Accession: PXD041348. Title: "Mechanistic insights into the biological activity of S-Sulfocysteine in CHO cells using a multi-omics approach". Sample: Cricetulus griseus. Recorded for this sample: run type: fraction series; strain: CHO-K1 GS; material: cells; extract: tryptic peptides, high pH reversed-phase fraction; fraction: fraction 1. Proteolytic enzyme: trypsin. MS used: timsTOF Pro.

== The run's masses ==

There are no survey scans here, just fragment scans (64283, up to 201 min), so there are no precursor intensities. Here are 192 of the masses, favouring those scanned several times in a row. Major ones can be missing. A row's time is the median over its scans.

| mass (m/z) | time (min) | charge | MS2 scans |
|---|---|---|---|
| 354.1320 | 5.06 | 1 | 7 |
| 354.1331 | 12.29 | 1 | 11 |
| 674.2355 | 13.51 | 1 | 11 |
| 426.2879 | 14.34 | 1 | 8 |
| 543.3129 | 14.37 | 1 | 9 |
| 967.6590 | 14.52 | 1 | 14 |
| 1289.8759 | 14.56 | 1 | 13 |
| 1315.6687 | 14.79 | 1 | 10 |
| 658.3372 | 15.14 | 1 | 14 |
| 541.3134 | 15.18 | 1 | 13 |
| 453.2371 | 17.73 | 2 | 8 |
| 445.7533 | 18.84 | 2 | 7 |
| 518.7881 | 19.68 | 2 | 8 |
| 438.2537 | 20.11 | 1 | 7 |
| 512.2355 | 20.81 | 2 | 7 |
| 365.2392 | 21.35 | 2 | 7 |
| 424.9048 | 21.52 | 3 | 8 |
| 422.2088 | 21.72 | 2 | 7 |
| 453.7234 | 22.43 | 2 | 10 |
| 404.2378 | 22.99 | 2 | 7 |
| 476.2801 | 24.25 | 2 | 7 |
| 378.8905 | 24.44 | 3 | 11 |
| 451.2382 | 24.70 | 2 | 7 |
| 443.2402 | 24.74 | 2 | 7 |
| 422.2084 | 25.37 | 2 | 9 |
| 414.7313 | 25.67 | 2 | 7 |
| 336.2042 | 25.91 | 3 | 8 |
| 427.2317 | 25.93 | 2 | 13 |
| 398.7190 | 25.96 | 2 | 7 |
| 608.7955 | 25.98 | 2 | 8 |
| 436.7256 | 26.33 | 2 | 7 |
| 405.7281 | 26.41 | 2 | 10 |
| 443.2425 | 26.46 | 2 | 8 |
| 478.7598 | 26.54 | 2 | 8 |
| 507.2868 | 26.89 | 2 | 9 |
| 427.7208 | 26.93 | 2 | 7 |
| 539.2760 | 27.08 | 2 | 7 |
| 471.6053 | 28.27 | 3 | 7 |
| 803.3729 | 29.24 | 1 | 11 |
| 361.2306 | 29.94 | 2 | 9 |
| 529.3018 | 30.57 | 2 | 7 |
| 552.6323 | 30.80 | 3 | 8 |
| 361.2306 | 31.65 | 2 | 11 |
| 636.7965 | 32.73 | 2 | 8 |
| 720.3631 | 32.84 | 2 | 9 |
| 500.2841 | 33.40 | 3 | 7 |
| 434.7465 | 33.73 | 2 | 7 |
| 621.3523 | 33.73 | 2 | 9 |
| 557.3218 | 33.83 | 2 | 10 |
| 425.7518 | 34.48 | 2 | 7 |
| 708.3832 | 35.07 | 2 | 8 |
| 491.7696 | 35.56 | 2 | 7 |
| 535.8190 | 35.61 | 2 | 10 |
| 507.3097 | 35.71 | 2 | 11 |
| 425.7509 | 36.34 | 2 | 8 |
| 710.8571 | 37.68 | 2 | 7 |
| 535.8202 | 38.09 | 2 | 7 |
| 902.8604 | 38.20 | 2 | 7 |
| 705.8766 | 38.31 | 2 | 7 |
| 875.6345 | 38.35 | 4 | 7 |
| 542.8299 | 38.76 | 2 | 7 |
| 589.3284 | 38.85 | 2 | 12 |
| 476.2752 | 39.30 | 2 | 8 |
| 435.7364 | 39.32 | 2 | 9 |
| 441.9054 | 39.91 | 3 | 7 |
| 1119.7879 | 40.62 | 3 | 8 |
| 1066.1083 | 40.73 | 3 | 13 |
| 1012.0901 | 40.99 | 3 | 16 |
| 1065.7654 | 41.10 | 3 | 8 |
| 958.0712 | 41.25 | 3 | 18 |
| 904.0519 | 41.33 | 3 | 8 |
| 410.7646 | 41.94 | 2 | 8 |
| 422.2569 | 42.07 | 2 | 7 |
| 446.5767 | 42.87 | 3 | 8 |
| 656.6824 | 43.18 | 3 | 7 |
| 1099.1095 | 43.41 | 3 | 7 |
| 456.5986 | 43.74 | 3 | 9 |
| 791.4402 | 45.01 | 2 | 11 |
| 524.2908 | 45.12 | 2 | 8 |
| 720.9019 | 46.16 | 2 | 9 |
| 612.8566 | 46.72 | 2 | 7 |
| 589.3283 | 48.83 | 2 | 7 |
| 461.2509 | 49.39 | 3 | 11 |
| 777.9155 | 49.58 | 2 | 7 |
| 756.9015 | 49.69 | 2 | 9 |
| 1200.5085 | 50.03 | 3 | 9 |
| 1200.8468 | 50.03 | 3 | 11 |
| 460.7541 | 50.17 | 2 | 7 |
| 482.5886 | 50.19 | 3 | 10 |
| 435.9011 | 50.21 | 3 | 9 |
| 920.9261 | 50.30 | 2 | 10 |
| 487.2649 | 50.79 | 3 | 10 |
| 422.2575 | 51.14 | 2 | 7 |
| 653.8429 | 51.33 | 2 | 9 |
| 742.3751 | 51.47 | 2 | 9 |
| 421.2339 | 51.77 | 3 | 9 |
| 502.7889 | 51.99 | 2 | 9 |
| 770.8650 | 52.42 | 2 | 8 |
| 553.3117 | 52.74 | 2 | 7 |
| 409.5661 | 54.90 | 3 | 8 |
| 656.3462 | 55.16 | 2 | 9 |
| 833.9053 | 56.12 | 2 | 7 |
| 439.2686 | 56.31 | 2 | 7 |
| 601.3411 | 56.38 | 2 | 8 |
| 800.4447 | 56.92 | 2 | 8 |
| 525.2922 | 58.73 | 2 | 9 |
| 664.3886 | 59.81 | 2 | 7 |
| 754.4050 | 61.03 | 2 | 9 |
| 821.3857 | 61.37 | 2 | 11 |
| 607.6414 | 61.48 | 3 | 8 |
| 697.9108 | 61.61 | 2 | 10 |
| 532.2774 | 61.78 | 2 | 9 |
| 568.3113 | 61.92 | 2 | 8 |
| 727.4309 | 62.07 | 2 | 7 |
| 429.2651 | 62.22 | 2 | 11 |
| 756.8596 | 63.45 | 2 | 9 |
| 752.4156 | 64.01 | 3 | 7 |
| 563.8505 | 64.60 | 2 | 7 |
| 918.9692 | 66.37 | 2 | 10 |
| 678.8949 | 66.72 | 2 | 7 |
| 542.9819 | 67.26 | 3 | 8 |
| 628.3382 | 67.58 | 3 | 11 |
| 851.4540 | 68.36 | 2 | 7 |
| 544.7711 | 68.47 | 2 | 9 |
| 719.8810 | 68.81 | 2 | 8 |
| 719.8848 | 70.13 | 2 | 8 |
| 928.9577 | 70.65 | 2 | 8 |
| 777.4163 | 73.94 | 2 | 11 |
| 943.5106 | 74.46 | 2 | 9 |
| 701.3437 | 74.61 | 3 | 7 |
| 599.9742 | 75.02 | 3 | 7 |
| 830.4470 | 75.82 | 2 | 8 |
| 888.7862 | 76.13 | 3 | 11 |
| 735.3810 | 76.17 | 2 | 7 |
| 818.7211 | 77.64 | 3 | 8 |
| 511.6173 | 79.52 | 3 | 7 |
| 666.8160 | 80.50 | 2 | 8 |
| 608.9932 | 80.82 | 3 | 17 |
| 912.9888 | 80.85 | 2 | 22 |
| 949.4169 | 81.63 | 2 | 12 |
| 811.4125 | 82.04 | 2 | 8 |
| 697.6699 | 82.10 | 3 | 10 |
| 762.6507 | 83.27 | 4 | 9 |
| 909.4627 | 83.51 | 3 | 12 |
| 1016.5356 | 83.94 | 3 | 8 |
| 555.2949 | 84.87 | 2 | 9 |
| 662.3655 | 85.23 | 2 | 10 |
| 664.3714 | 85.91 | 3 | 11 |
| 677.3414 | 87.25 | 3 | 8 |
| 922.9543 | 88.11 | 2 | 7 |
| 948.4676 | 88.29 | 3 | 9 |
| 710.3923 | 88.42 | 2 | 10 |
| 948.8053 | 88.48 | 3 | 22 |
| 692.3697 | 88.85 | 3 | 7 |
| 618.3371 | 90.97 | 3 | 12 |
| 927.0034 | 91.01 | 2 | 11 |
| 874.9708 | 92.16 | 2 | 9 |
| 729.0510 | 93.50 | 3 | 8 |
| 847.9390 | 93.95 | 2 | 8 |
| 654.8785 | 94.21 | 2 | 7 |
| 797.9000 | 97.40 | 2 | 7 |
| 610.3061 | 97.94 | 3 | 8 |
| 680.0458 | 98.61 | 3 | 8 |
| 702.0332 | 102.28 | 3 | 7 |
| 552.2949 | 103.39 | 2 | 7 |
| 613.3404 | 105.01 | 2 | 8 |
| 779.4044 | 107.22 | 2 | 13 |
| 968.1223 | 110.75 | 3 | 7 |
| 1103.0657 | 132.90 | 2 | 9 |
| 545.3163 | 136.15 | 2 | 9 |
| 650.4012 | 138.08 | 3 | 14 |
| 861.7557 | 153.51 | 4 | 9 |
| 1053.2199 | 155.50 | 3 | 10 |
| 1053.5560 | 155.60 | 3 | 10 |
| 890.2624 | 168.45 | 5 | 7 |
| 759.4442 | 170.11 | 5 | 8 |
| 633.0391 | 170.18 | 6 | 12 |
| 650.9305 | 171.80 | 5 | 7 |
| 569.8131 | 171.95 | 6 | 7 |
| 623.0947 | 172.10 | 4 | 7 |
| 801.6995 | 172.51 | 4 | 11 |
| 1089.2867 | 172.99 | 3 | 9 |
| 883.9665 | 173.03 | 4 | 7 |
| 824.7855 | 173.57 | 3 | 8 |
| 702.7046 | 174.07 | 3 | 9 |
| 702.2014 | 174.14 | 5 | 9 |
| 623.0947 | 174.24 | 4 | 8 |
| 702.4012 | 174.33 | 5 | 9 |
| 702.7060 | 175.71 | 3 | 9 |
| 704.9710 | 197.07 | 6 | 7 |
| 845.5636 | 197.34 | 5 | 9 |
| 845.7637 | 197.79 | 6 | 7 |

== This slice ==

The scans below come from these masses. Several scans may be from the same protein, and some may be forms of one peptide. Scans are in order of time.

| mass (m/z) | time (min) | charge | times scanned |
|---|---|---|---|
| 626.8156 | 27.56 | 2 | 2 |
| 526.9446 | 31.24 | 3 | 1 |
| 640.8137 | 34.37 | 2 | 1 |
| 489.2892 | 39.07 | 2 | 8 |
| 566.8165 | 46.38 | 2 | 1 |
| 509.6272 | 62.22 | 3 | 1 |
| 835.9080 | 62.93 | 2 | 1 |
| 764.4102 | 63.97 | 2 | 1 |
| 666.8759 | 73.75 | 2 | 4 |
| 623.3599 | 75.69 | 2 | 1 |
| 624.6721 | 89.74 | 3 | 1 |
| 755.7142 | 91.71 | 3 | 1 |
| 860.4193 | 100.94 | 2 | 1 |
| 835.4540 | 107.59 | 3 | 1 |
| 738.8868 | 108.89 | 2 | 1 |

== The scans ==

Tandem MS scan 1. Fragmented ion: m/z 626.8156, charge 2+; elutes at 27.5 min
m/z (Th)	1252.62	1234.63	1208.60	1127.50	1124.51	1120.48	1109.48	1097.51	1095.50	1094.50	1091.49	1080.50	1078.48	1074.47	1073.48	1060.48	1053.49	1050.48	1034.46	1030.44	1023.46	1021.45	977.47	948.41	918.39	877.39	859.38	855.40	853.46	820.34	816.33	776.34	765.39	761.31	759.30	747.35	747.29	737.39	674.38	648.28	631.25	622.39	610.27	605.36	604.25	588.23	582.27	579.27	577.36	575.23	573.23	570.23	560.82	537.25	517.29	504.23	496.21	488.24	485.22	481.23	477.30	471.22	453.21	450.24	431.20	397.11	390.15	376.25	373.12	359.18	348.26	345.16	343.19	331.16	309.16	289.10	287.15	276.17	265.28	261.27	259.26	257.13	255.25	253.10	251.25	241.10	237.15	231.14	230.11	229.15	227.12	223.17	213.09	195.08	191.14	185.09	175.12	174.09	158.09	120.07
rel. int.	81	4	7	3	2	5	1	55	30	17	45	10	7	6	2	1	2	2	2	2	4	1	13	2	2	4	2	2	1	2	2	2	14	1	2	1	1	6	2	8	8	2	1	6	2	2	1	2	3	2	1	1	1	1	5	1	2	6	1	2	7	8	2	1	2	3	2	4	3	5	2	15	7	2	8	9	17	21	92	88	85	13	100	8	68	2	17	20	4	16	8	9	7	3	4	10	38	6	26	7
Top hit: unknown

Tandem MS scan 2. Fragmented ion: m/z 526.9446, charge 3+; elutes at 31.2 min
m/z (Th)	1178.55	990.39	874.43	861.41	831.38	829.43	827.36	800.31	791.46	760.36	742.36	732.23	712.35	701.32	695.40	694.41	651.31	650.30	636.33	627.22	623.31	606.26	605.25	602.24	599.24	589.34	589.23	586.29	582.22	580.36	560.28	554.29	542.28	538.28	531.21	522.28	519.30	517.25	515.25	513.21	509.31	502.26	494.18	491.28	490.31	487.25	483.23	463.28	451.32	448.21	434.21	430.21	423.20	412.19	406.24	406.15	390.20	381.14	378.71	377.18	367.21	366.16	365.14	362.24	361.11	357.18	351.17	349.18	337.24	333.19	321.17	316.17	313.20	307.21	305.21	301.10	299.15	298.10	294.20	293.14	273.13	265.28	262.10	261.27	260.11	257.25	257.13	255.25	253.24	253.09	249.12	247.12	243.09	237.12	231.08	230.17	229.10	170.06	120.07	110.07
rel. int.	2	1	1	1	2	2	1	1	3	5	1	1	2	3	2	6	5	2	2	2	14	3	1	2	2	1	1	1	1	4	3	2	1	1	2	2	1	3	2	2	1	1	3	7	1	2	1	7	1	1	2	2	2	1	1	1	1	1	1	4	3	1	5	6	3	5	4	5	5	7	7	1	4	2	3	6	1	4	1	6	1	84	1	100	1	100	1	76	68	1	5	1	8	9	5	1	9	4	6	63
Top hit: [TMTpro]-GEC[Carbamidomethyl]HPNEK[TMTpro] (likely, 75%)
Source protein: Heat shock protein 105 kDa (HSPH1, Q60446), if the peptide is right
Identified fragments:
| m/z | ion |
|---|---|
| 451.32 | y1 |
| 580.36 | y2 |
| 694.41 | y3 |
| 791.46 | y4 |
| 362.24 | b1 |
| 491.28 | b2 |
| 651.31 | b3 |
| 434.21 | b5-H2O++ |
| 463.28 | a2 |
| 623.31 | a3 |
| 110.07 | immonium H |

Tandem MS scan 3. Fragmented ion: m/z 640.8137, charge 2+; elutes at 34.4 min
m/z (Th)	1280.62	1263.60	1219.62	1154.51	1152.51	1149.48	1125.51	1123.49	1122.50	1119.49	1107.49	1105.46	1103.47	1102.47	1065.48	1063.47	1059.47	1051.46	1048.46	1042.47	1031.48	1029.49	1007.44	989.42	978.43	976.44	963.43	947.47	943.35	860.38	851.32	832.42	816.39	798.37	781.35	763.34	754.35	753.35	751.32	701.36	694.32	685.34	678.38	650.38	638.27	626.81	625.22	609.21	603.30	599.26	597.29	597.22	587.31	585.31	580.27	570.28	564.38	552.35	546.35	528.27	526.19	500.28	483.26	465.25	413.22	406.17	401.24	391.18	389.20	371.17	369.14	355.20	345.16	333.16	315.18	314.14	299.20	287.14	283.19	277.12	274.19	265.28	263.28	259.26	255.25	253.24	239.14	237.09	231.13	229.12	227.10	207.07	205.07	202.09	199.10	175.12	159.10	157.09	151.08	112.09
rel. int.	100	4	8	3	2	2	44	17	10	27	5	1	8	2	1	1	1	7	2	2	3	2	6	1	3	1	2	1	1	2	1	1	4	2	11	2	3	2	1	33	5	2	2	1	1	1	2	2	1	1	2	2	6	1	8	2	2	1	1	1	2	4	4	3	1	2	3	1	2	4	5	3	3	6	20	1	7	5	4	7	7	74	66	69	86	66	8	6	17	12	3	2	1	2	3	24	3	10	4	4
Top hit: [TMTpro]-C[Carbamidomethyl]DNSPEVR (likely, 75%)
Source protein: Importin-5 (Ipo5, A0A9J7F3T2), if the peptide is right
Identified fragments:
| m/z | ion |
|---|---|
| 175.12 | y1 |
| 274.19 | y2 |
| 500.28 | y4 |
| 587.31 | y5 |
| 701.36 | y6 |
| 816.39 | y7 |
| 465.25 | b1 |
| 580.27 | b2 |
| 694.32 | b3 |
| 781.35 | b4 |
| 1007.44 | b6 |
| 483.26 | y4-NH3 |
| 570.28 | y5-NH3 |
| 798.37 | y7-H2O |
| 763.34 | b4-H2O |
| 860.38 | b5-H2O |
| 989.42 | b6-H2O |
| 753.35 | a4 |
| 1280.62 | prec |
| 112.09 | immonium R-NH3 |

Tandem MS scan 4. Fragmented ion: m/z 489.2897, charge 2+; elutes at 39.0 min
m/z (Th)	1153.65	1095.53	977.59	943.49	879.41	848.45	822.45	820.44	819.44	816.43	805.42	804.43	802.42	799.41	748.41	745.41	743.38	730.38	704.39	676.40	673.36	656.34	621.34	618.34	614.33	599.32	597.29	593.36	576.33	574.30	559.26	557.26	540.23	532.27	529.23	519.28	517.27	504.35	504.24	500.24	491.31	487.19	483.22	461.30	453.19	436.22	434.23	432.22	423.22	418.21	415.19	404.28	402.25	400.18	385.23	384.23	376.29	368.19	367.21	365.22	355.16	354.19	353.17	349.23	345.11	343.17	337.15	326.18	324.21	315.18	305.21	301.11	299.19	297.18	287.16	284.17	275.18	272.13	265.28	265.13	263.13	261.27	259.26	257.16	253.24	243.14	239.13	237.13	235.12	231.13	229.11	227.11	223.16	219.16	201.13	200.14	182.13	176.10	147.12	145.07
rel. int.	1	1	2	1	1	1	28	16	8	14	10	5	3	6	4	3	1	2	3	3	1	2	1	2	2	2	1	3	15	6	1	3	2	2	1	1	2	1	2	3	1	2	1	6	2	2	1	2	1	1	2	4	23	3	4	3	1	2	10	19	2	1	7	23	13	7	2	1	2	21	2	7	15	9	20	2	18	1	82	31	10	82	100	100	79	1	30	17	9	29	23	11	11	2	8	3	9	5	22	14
Top hit: [TMTpro]-VGDAGVR (very likely, 90%)
Source protein: V-type proton ATPase proteolipid subunit (Atp6v0c, G3I2T6)
Identified fragments:
| m/z | ion |
|---|---|
| 402.25 | y4 |
| 517.27 | y5 |
| 574.30 | y6 |
| 404.28 | b1 |
| 461.30 | b2 |
| 576.33 | b3 |
| 704.39 | b5 |
| 257.16 | y2-NH3 |
| 500.24 | y5-NH3 |
| 557.26 | y6-NH3 |
| 376.29 | a1 |
| 676.40 | a5 |
| 305.21 | intact tag |

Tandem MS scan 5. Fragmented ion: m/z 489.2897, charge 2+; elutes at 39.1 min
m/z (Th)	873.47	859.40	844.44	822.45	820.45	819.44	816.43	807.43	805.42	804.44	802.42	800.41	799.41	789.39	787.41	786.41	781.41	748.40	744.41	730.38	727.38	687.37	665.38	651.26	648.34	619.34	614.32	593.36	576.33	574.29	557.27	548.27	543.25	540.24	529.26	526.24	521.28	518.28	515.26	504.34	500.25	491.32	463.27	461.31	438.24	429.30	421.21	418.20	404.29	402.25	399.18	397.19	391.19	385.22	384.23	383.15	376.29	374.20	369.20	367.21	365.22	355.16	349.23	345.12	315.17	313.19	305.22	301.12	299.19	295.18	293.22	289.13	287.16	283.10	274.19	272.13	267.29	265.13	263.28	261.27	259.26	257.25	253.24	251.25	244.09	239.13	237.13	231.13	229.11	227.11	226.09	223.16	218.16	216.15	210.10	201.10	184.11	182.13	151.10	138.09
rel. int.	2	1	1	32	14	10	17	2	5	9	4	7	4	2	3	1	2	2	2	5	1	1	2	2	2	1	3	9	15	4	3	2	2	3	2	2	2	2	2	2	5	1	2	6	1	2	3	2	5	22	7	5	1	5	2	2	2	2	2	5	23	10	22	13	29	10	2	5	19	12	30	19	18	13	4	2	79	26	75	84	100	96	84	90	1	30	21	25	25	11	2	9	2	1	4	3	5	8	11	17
Top hit: [TMTpro]-VGDAGVR (long shot, 30%)
Source protein: V-type proton ATPase proteolipid subunit (Atp6v0c, G3I2T6), if the peptide is right
Identified fragments:
| m/z | ion |
|---|---|
| 274.19 | y2 |
| 402.25 | y4 |
| 574.29 | y6 |
| 404.29 | b1 |
| 461.31 | b2 |
| 576.33 | b3 |
| 384.23 | y4-H2O |
| 385.22 | y4-NH3 |
| 500.25 | y5-NH3 |
| 557.27 | y6-NH3 |
| 376.29 | a1 |
| 305.22 | intact tag |

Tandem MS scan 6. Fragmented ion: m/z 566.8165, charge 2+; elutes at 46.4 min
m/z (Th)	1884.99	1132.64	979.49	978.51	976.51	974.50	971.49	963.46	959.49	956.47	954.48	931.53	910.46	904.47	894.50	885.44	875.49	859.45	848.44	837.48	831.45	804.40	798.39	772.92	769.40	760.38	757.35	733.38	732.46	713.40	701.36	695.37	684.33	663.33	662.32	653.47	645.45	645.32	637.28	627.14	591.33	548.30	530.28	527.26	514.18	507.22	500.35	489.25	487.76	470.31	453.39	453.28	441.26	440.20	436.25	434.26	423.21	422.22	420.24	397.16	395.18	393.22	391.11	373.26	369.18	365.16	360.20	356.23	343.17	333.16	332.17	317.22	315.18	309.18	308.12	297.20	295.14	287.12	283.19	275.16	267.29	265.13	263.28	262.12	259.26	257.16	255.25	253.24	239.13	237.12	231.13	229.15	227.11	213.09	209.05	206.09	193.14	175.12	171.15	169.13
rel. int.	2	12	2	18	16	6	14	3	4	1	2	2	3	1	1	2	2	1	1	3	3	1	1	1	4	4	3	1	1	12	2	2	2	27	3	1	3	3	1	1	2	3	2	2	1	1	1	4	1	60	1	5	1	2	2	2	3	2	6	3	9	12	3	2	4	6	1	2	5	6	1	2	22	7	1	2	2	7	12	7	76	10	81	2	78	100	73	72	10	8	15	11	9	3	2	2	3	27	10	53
Top hit: [TMTpro]-DQDPVVR (near certain, 98%)
Source protein: Heat shock protein 105 kDa (HSPH1, Q60446)
Identified fragments:
| m/z | ion |
|---|---|
| 175.12 | y1 |
| 373.26 | y3 |
| 470.31 | y4 |
| 713.40 | y6 |
| 420.24 | b1 |
| 548.30 | b2 |
| 663.33 | b3 |
| 760.38 | b4 |
| 859.45 | b5 |
| 257.16 | y2-NH3 |
| 356.23 | y3-NH3 |
| 453.28 | y4-NH3 |
| 530.28 | b2-H2O |
| 831.45 | a5 |

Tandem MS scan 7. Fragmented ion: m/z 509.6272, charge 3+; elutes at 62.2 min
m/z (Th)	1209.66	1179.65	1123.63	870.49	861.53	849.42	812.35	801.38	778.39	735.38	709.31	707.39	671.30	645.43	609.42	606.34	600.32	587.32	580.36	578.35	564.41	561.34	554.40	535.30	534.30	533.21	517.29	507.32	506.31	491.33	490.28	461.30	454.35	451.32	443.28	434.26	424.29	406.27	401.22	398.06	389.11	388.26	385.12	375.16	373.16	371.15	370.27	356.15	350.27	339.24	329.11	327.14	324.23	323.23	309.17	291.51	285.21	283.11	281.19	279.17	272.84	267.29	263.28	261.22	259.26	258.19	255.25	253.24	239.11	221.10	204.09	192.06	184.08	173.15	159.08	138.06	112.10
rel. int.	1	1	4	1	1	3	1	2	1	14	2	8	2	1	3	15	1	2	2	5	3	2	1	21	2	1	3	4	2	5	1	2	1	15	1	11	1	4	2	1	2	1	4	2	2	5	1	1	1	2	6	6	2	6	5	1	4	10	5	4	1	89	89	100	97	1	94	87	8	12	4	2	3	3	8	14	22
Top hit: [TMTpro]-ETAENNLK[TMTpro] (very likely, 90%)
Source protein: Heat shock protein 105 kDa (HSPH1, Q60446)
Identified fragments:
| m/z | ion |
|---|---|
| 451.32 | y1 |
| 564.41 | y2 |
| 434.26 | b1 |
| 535.30 | b2 |
| 606.34 | b3 |
| 735.38 | b4 |
| 849.42 | b5 |
| 517.29 | b2-H2O |
| 406.27 | a1 |
| 507.32 | a2 |
| 578.35 | a3 |
| 707.39 | a4 |

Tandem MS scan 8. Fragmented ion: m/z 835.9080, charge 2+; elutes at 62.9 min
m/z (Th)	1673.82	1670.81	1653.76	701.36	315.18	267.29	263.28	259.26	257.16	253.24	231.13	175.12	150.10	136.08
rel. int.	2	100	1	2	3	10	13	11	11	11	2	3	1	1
Top hit: [TMTpro]-QYVC[Carbamidomethyl]DNSPEVR (toss-up, 60%)
Source protein: Importin-5 (Ipo5, A0A9J7F3T2), if the peptide is right
Identified fragments:
| m/z | ion |
|---|---|
| 175.12 | y1 |
| 701.36 | y6 |
| 257.16 | y2-NH3 |
| 1670.81 | prec |
| 136.08 | immonium Y |

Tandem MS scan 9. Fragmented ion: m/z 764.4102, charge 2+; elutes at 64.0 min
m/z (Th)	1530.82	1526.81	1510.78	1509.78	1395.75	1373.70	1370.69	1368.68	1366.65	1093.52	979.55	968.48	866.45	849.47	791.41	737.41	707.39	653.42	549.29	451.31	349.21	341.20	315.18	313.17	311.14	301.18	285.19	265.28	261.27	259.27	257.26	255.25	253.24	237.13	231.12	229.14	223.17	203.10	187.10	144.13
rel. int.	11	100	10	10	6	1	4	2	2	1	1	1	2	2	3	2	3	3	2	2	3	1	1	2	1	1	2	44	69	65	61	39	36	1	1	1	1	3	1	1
Top hit: [TMTpro]-EDLEGK[TMTpro]DN (likely, 65%)
Source protein: Heat shock protein 105 kDa (HSPH1, Q60446), if the peptide is right
Identified fragments:
| m/z | ion |
|---|---|
| 737.41 | y4 |
| 866.45 | y5 |
| 979.55 | y6 |
| 549.29 | b2 |
| 791.41 | b4 |
| 1395.75 | b7 |

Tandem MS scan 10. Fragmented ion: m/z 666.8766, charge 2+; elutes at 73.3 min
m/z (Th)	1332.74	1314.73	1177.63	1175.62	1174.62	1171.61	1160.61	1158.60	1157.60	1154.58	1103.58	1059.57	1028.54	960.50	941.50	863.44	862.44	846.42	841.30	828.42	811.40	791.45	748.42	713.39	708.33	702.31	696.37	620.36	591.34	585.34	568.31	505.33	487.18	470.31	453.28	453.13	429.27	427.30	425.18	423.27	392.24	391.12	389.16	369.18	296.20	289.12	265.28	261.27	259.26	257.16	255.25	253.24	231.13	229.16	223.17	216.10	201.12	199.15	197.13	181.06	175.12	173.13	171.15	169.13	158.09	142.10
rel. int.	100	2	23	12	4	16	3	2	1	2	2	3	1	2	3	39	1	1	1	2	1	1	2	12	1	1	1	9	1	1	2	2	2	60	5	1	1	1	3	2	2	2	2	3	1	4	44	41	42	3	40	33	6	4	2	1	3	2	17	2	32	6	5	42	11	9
Against scan 6, this peptide measures about 200.12 Da heavier. Recurring here: scan 6's y1, y4 and y6. Shifted by that mass: that scan's b1 to 620.36 (b3 here), b2 to 748.42 (b4 here), b3 to 863.44 (b5 here), b4 to 960.50 (b6 here), b5 to 1059.57 (b7 here).
Top hit: [TMTpro]-SLDQDPVVR (near certain, 99%)
Source protein: Heat shock protein 105 kDa (HSPH1, Q60446)
Identified fragments:
| m/z | ion |
|---|---|
| 175.12 | y1 |
| 470.31 | y4 |
| 585.34 | y5 |
| 713.39 | y6 |
| 828.42 | y7 |
| 941.50 | y8 |
| 392.24 | b1 |
| 505.33 | b2 |
| 620.36 | b3 |
| 748.42 | b4 |
| 863.44 | b5 |
| 960.50 | b6 |
| 1059.57 | b7 |
| 158.09 | y1-NH3 |
| 257.16 | y2-NH3 |
| 453.28 | y4-NH3 |
| 568.31 | y5-NH3 |
| 696.37 | y6-NH3 |
| 811.40 | y7-NH3 |
| 846.42 | b5-NH3 |
| 1332.74 | prec |
| 296.20 | internal PVV |

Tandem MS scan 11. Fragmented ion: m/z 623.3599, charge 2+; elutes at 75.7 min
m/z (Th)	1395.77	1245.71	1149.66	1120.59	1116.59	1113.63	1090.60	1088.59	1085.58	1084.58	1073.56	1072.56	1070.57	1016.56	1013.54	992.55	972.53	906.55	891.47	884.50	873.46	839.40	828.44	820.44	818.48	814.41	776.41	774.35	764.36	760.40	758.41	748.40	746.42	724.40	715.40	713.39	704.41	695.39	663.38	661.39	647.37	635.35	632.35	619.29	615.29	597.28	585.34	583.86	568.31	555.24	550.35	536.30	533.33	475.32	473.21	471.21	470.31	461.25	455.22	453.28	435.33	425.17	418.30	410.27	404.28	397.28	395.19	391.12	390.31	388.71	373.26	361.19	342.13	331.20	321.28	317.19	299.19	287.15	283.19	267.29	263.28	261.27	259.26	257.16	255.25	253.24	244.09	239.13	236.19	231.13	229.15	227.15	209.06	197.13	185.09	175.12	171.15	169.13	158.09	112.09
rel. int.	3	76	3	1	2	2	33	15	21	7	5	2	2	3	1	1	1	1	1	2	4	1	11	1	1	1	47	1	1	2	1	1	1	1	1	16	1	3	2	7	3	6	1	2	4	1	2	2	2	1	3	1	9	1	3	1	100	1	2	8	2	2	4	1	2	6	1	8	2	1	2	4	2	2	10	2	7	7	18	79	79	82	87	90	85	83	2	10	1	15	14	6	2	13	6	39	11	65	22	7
Relative to scan 10, this peptide measures about 87.03 Da lighter. Shared peaks include that scan's y1, y4, y5, y6 and y7. Shifted by that mass: scan 10's b2 to 418.30 (b1 here), b3 to 533.33 (b2 here), b4 to 661.39 (b3 here), b5 to 776.41 (b4 here), b6 to 873.46 (b5 here).
Top hit: [TMTpro]-LDQDPVVR (near certain, 99%)
Source protein: Heat shock protein 105 kDa (HSPH1, Q60446)
Identified fragments:
| m/z | ion |
|---|---|
| 175.12 | y1 |
| 373.26 | y3 |
| 470.31 | y4 |
| 585.34 | y5 |
| 713.39 | y6 |
| 828.44 | y7 |
| 418.30 | b1 |
| 533.33 | b2 |
| 661.39 | b3 |
| 776.41 | b4 |
| 873.46 | b5 |
| 972.53 | b6 |
| 158.09 | y1-NH3 |
| 257.16 | y2-NH3 |
| 453.28 | y4-NH3 |
| 568.31 | y5-NH3 |
| 695.39 | y6-H2O |
| 758.41 | b4-H2O |
| 390.31 | a1 |
| 1245.71 | prec |

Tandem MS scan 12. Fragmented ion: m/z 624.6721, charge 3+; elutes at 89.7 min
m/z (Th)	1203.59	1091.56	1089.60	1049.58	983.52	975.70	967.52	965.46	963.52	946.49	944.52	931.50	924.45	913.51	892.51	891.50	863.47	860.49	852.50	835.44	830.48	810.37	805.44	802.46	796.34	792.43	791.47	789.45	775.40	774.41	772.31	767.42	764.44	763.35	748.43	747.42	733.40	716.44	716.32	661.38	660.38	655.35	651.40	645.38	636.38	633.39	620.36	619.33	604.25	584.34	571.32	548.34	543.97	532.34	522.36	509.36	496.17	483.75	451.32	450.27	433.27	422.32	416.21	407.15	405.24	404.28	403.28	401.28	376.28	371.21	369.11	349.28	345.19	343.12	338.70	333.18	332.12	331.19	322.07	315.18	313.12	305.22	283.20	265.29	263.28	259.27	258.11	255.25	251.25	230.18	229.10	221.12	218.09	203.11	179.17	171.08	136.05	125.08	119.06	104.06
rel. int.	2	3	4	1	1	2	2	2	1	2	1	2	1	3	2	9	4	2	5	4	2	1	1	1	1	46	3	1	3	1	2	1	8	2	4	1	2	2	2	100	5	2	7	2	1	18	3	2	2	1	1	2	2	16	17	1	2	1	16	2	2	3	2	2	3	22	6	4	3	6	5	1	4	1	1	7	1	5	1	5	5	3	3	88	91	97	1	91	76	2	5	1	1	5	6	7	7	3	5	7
Top hit: [TMTpro]-VQEMVESNEAK[TMTpro] (near certain, 99%)
Source protein: GTPase-activating protein and VPS9 domain-containing protein 1 (Gapvd1, A0A8C2QG51)
Identified fragments:
| m/z | ion |
|---|---|
| 451.32 | y1 |
| 522.36 | y2 |
| 651.40 | y3 |
| 404.28 | b1 |
| 532.34 | b2 |
| 661.38 | b3 |
| 792.43 | b4 |
| 891.50 | b5 |
| 835.44 | y5-NH3 |
| 774.41 | b4-H2O |
| 775.40 | b4-NH3 |
| 633.39 | a3 |
| 104.06 | immonium M |
| 305.22 | intact tag |

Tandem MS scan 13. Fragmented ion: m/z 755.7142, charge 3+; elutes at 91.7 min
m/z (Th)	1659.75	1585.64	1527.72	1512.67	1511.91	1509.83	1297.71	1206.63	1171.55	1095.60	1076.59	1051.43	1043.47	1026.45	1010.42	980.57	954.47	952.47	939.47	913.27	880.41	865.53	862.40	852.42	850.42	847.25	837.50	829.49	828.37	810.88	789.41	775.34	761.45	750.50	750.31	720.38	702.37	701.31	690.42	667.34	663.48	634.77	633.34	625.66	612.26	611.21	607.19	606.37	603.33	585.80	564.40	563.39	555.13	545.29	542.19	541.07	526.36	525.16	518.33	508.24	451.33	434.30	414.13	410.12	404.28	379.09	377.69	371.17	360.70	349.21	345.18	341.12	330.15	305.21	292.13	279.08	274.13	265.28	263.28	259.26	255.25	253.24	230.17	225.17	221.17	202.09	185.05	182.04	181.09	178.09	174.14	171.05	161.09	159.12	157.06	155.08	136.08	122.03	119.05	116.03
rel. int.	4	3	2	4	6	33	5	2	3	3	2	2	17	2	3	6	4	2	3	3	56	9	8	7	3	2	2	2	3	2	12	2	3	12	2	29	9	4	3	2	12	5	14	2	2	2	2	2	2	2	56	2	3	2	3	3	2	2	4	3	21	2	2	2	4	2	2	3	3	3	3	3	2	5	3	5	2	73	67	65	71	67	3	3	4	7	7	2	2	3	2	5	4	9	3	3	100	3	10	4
Top hit: [TMTpro]-VNDSC[Carbamidomethyl]YQNDDSVLK[TMTpro] (near certain, 99%)
Source protein: Importin-5 (Ipo5, A0A9J7F3T2)
Identified fragments:
| m/z | ion |
|---|---|
| 451.33 | y1 |
| 564.40 | y2 |
| 663.48 | y3 |
| 750.50 | y4 |
| 865.53 | y5 |
| 980.57 | y6 |
| 404.28 | b1 |
| 518.33 | b2 |
| 633.34 | b3 |
| 720.38 | b4 |
| 880.41 | b5 |
| 1043.47 | b6 |
| 1171.55 | b7 |
| 434.30 | y1-NH3 |
| 1076.59 | y7-H2O |
| 603.33 | y8-NH3++ |
| 1527.72 | y10-H2O |
| 702.37 | b4-H2O |
| 862.40 | b5-H2O |
| 1026.45 | b6-NH3 |
| 1585.64 | b11-NH3 |
| 852.42 | a5 |
| 136.08 | immonium Y |
| 305.21 | intact tag |

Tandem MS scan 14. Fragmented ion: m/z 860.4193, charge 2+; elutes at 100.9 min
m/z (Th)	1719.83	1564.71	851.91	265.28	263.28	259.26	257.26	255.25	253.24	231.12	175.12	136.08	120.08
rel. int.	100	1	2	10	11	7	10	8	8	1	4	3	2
Top hit: [TMTpro]-NAVEEC[Carbamidomethyl]VYEFR (toss-up, 60%)
Source protein: Heat shock protein 105 kDa (HSPH1, Q60446), if the peptide is right
Identified fragments:
| m/z | ion |
|---|---|
| 851.91 | prec-NH3++ |
| 1719.83 | prec |
| 120.08 | immonium F |
| 136.08 | immonium Y |

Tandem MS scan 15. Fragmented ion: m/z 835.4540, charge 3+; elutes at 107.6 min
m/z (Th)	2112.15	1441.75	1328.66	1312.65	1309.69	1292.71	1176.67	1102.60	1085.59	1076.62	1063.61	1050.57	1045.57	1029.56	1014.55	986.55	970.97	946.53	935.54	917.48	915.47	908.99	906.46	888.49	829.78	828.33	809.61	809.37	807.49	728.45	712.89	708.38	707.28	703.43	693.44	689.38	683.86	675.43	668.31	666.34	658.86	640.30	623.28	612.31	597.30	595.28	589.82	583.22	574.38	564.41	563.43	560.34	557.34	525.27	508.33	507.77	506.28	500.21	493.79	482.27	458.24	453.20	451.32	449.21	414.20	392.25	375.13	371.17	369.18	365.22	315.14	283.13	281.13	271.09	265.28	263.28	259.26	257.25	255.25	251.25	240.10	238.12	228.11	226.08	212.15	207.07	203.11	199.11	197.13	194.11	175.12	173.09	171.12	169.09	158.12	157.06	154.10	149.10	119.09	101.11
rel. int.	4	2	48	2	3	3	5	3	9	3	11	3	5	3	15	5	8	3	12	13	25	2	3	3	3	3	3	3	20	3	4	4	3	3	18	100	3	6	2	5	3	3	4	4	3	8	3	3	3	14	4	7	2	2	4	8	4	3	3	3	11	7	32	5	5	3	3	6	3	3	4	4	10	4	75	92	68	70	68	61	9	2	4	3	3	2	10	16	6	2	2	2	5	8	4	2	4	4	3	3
Top hit: [TMTpro]-SPAEPEVANEIQQNELK[TMTpro] (near certain, 99%)
Source protein: Phosphatidylinositide phosphatase SAC2 isoform X4 (Inpp5f, A0A9J7JF83)
Identified fragments:
| m/z | ion |
|---|---|
| 451.32 | y1 |
| 564.41 | y2 |
| 693.44 | y3 |
| 807.49 | y4 |
| 935.54 | y5 |
| 1063.61 | y6 |
| 1176.67 | y7 |
| 392.25 | b1 |
| 560.34 | b3 |
| 689.38 | b4 |
| 915.47 | b6 |
| 1014.55 | b7 |
| 1085.59 | b8 |
| 1328.66 | b10 |
| 1441.75 | b11 |
| 675.43 | y3-H2O |
| 986.55 | a7 |
| 829.78 | prec-NH3+++ |
| 371.17 | internal QQN |
| 414.20 | internal EVAN |
| 500.21 | internal QQNE |

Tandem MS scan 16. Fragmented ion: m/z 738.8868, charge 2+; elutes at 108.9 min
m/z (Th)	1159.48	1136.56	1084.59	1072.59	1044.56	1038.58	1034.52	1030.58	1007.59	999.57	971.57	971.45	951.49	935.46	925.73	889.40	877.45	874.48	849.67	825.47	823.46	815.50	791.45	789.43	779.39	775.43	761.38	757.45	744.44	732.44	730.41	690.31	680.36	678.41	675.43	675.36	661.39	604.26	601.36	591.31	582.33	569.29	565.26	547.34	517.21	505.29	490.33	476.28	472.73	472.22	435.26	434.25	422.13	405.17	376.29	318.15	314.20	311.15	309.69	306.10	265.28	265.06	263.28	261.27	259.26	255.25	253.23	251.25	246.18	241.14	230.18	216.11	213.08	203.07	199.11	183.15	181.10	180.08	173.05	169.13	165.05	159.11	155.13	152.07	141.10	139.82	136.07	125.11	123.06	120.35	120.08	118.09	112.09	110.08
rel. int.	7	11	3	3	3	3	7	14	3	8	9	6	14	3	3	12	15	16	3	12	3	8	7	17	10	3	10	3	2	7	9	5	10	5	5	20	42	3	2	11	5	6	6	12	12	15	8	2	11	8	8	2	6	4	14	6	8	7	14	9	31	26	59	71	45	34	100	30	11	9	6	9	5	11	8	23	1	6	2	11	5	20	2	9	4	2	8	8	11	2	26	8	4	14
Top hit: [TMTpro]-ELNNVC[Carbamidomethyl]EPVV (likely, 65%)
Source protein: Heat shock protein 105 kDa (HSPH1, Q60446), if the peptide is right
Identified fragments:
| m/z | ion |
|---|---|
| 118.09 | y1 |
| 314.20 | y3 |
| 434.25 | b1 |
| 547.34 | b2 |
| 661.39 | b3 |
| 775.43 | b4 |
| 874.48 | b5 |
| 1034.52 | b6 |

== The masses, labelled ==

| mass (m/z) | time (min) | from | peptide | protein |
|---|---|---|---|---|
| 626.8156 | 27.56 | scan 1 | unassigned | - |
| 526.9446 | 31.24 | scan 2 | [TMTpro]-GEC[Carbamidomethyl]HPNEK[TMTpro] (uncertain) | HSPH1, if the peptide is right |
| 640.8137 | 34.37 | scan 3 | [TMTpro]-C[Carbamidomethyl]DNSPEVR (uncertain) | Ipo5, if the peptide is right |
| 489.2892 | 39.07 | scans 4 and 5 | [TMTpro]-VGDAGVR | Atp6v0c |
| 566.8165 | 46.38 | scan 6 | [TMTpro]-DQDPVVR | HSPH1 |
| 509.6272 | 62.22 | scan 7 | [TMTpro]-ETAENNLK[TMTpro] | HSPH1 |
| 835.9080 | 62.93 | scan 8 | [TMTpro]-QYVC[Carbamidomethyl]DNSPEVR (uncertain) | Ipo5, if the peptide is right |
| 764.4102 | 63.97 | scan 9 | [TMTpro]-EDLEGK[TMTpro]DN (uncertain) | HSPH1, if the peptide is right |
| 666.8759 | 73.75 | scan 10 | [TMTpro]-SLDQDPVVR | HSPH1 |
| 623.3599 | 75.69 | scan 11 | [TMTpro]-LDQDPVVR | HSPH1 |
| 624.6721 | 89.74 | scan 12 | [TMTpro]-VQEMVESNEAK[TMTpro] | Gapvd1 |
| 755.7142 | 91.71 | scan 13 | [TMTpro]-VNDSC[Carbamidomethyl]YQNDDSVLK[TMTpro] | Ipo5 |
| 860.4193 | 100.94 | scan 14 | [TMTpro]-NAVEEC[Carbamidomethyl]VYEFR (uncertain) | HSPH1, if the peptide is right |
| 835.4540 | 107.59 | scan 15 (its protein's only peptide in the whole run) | [TMTpro]-SPAEPEVANEIQQNELK[TMTpro] | Inpp5f (rests on one peptide) |
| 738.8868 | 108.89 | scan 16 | [TMTpro]-ELNNVC[Carbamidomethyl]EPVV (uncertain) | HSPH1, if the peptide is right |

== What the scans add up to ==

- Scans 6, 7, 10 and 11: 4 peptides of Heat shock protein 105 kDa (HSPH1, Q60446). These scans cover residues 127-134 and 774-782 of its 858 residues. Scans 2, 9, 14 and 16 may belong here too.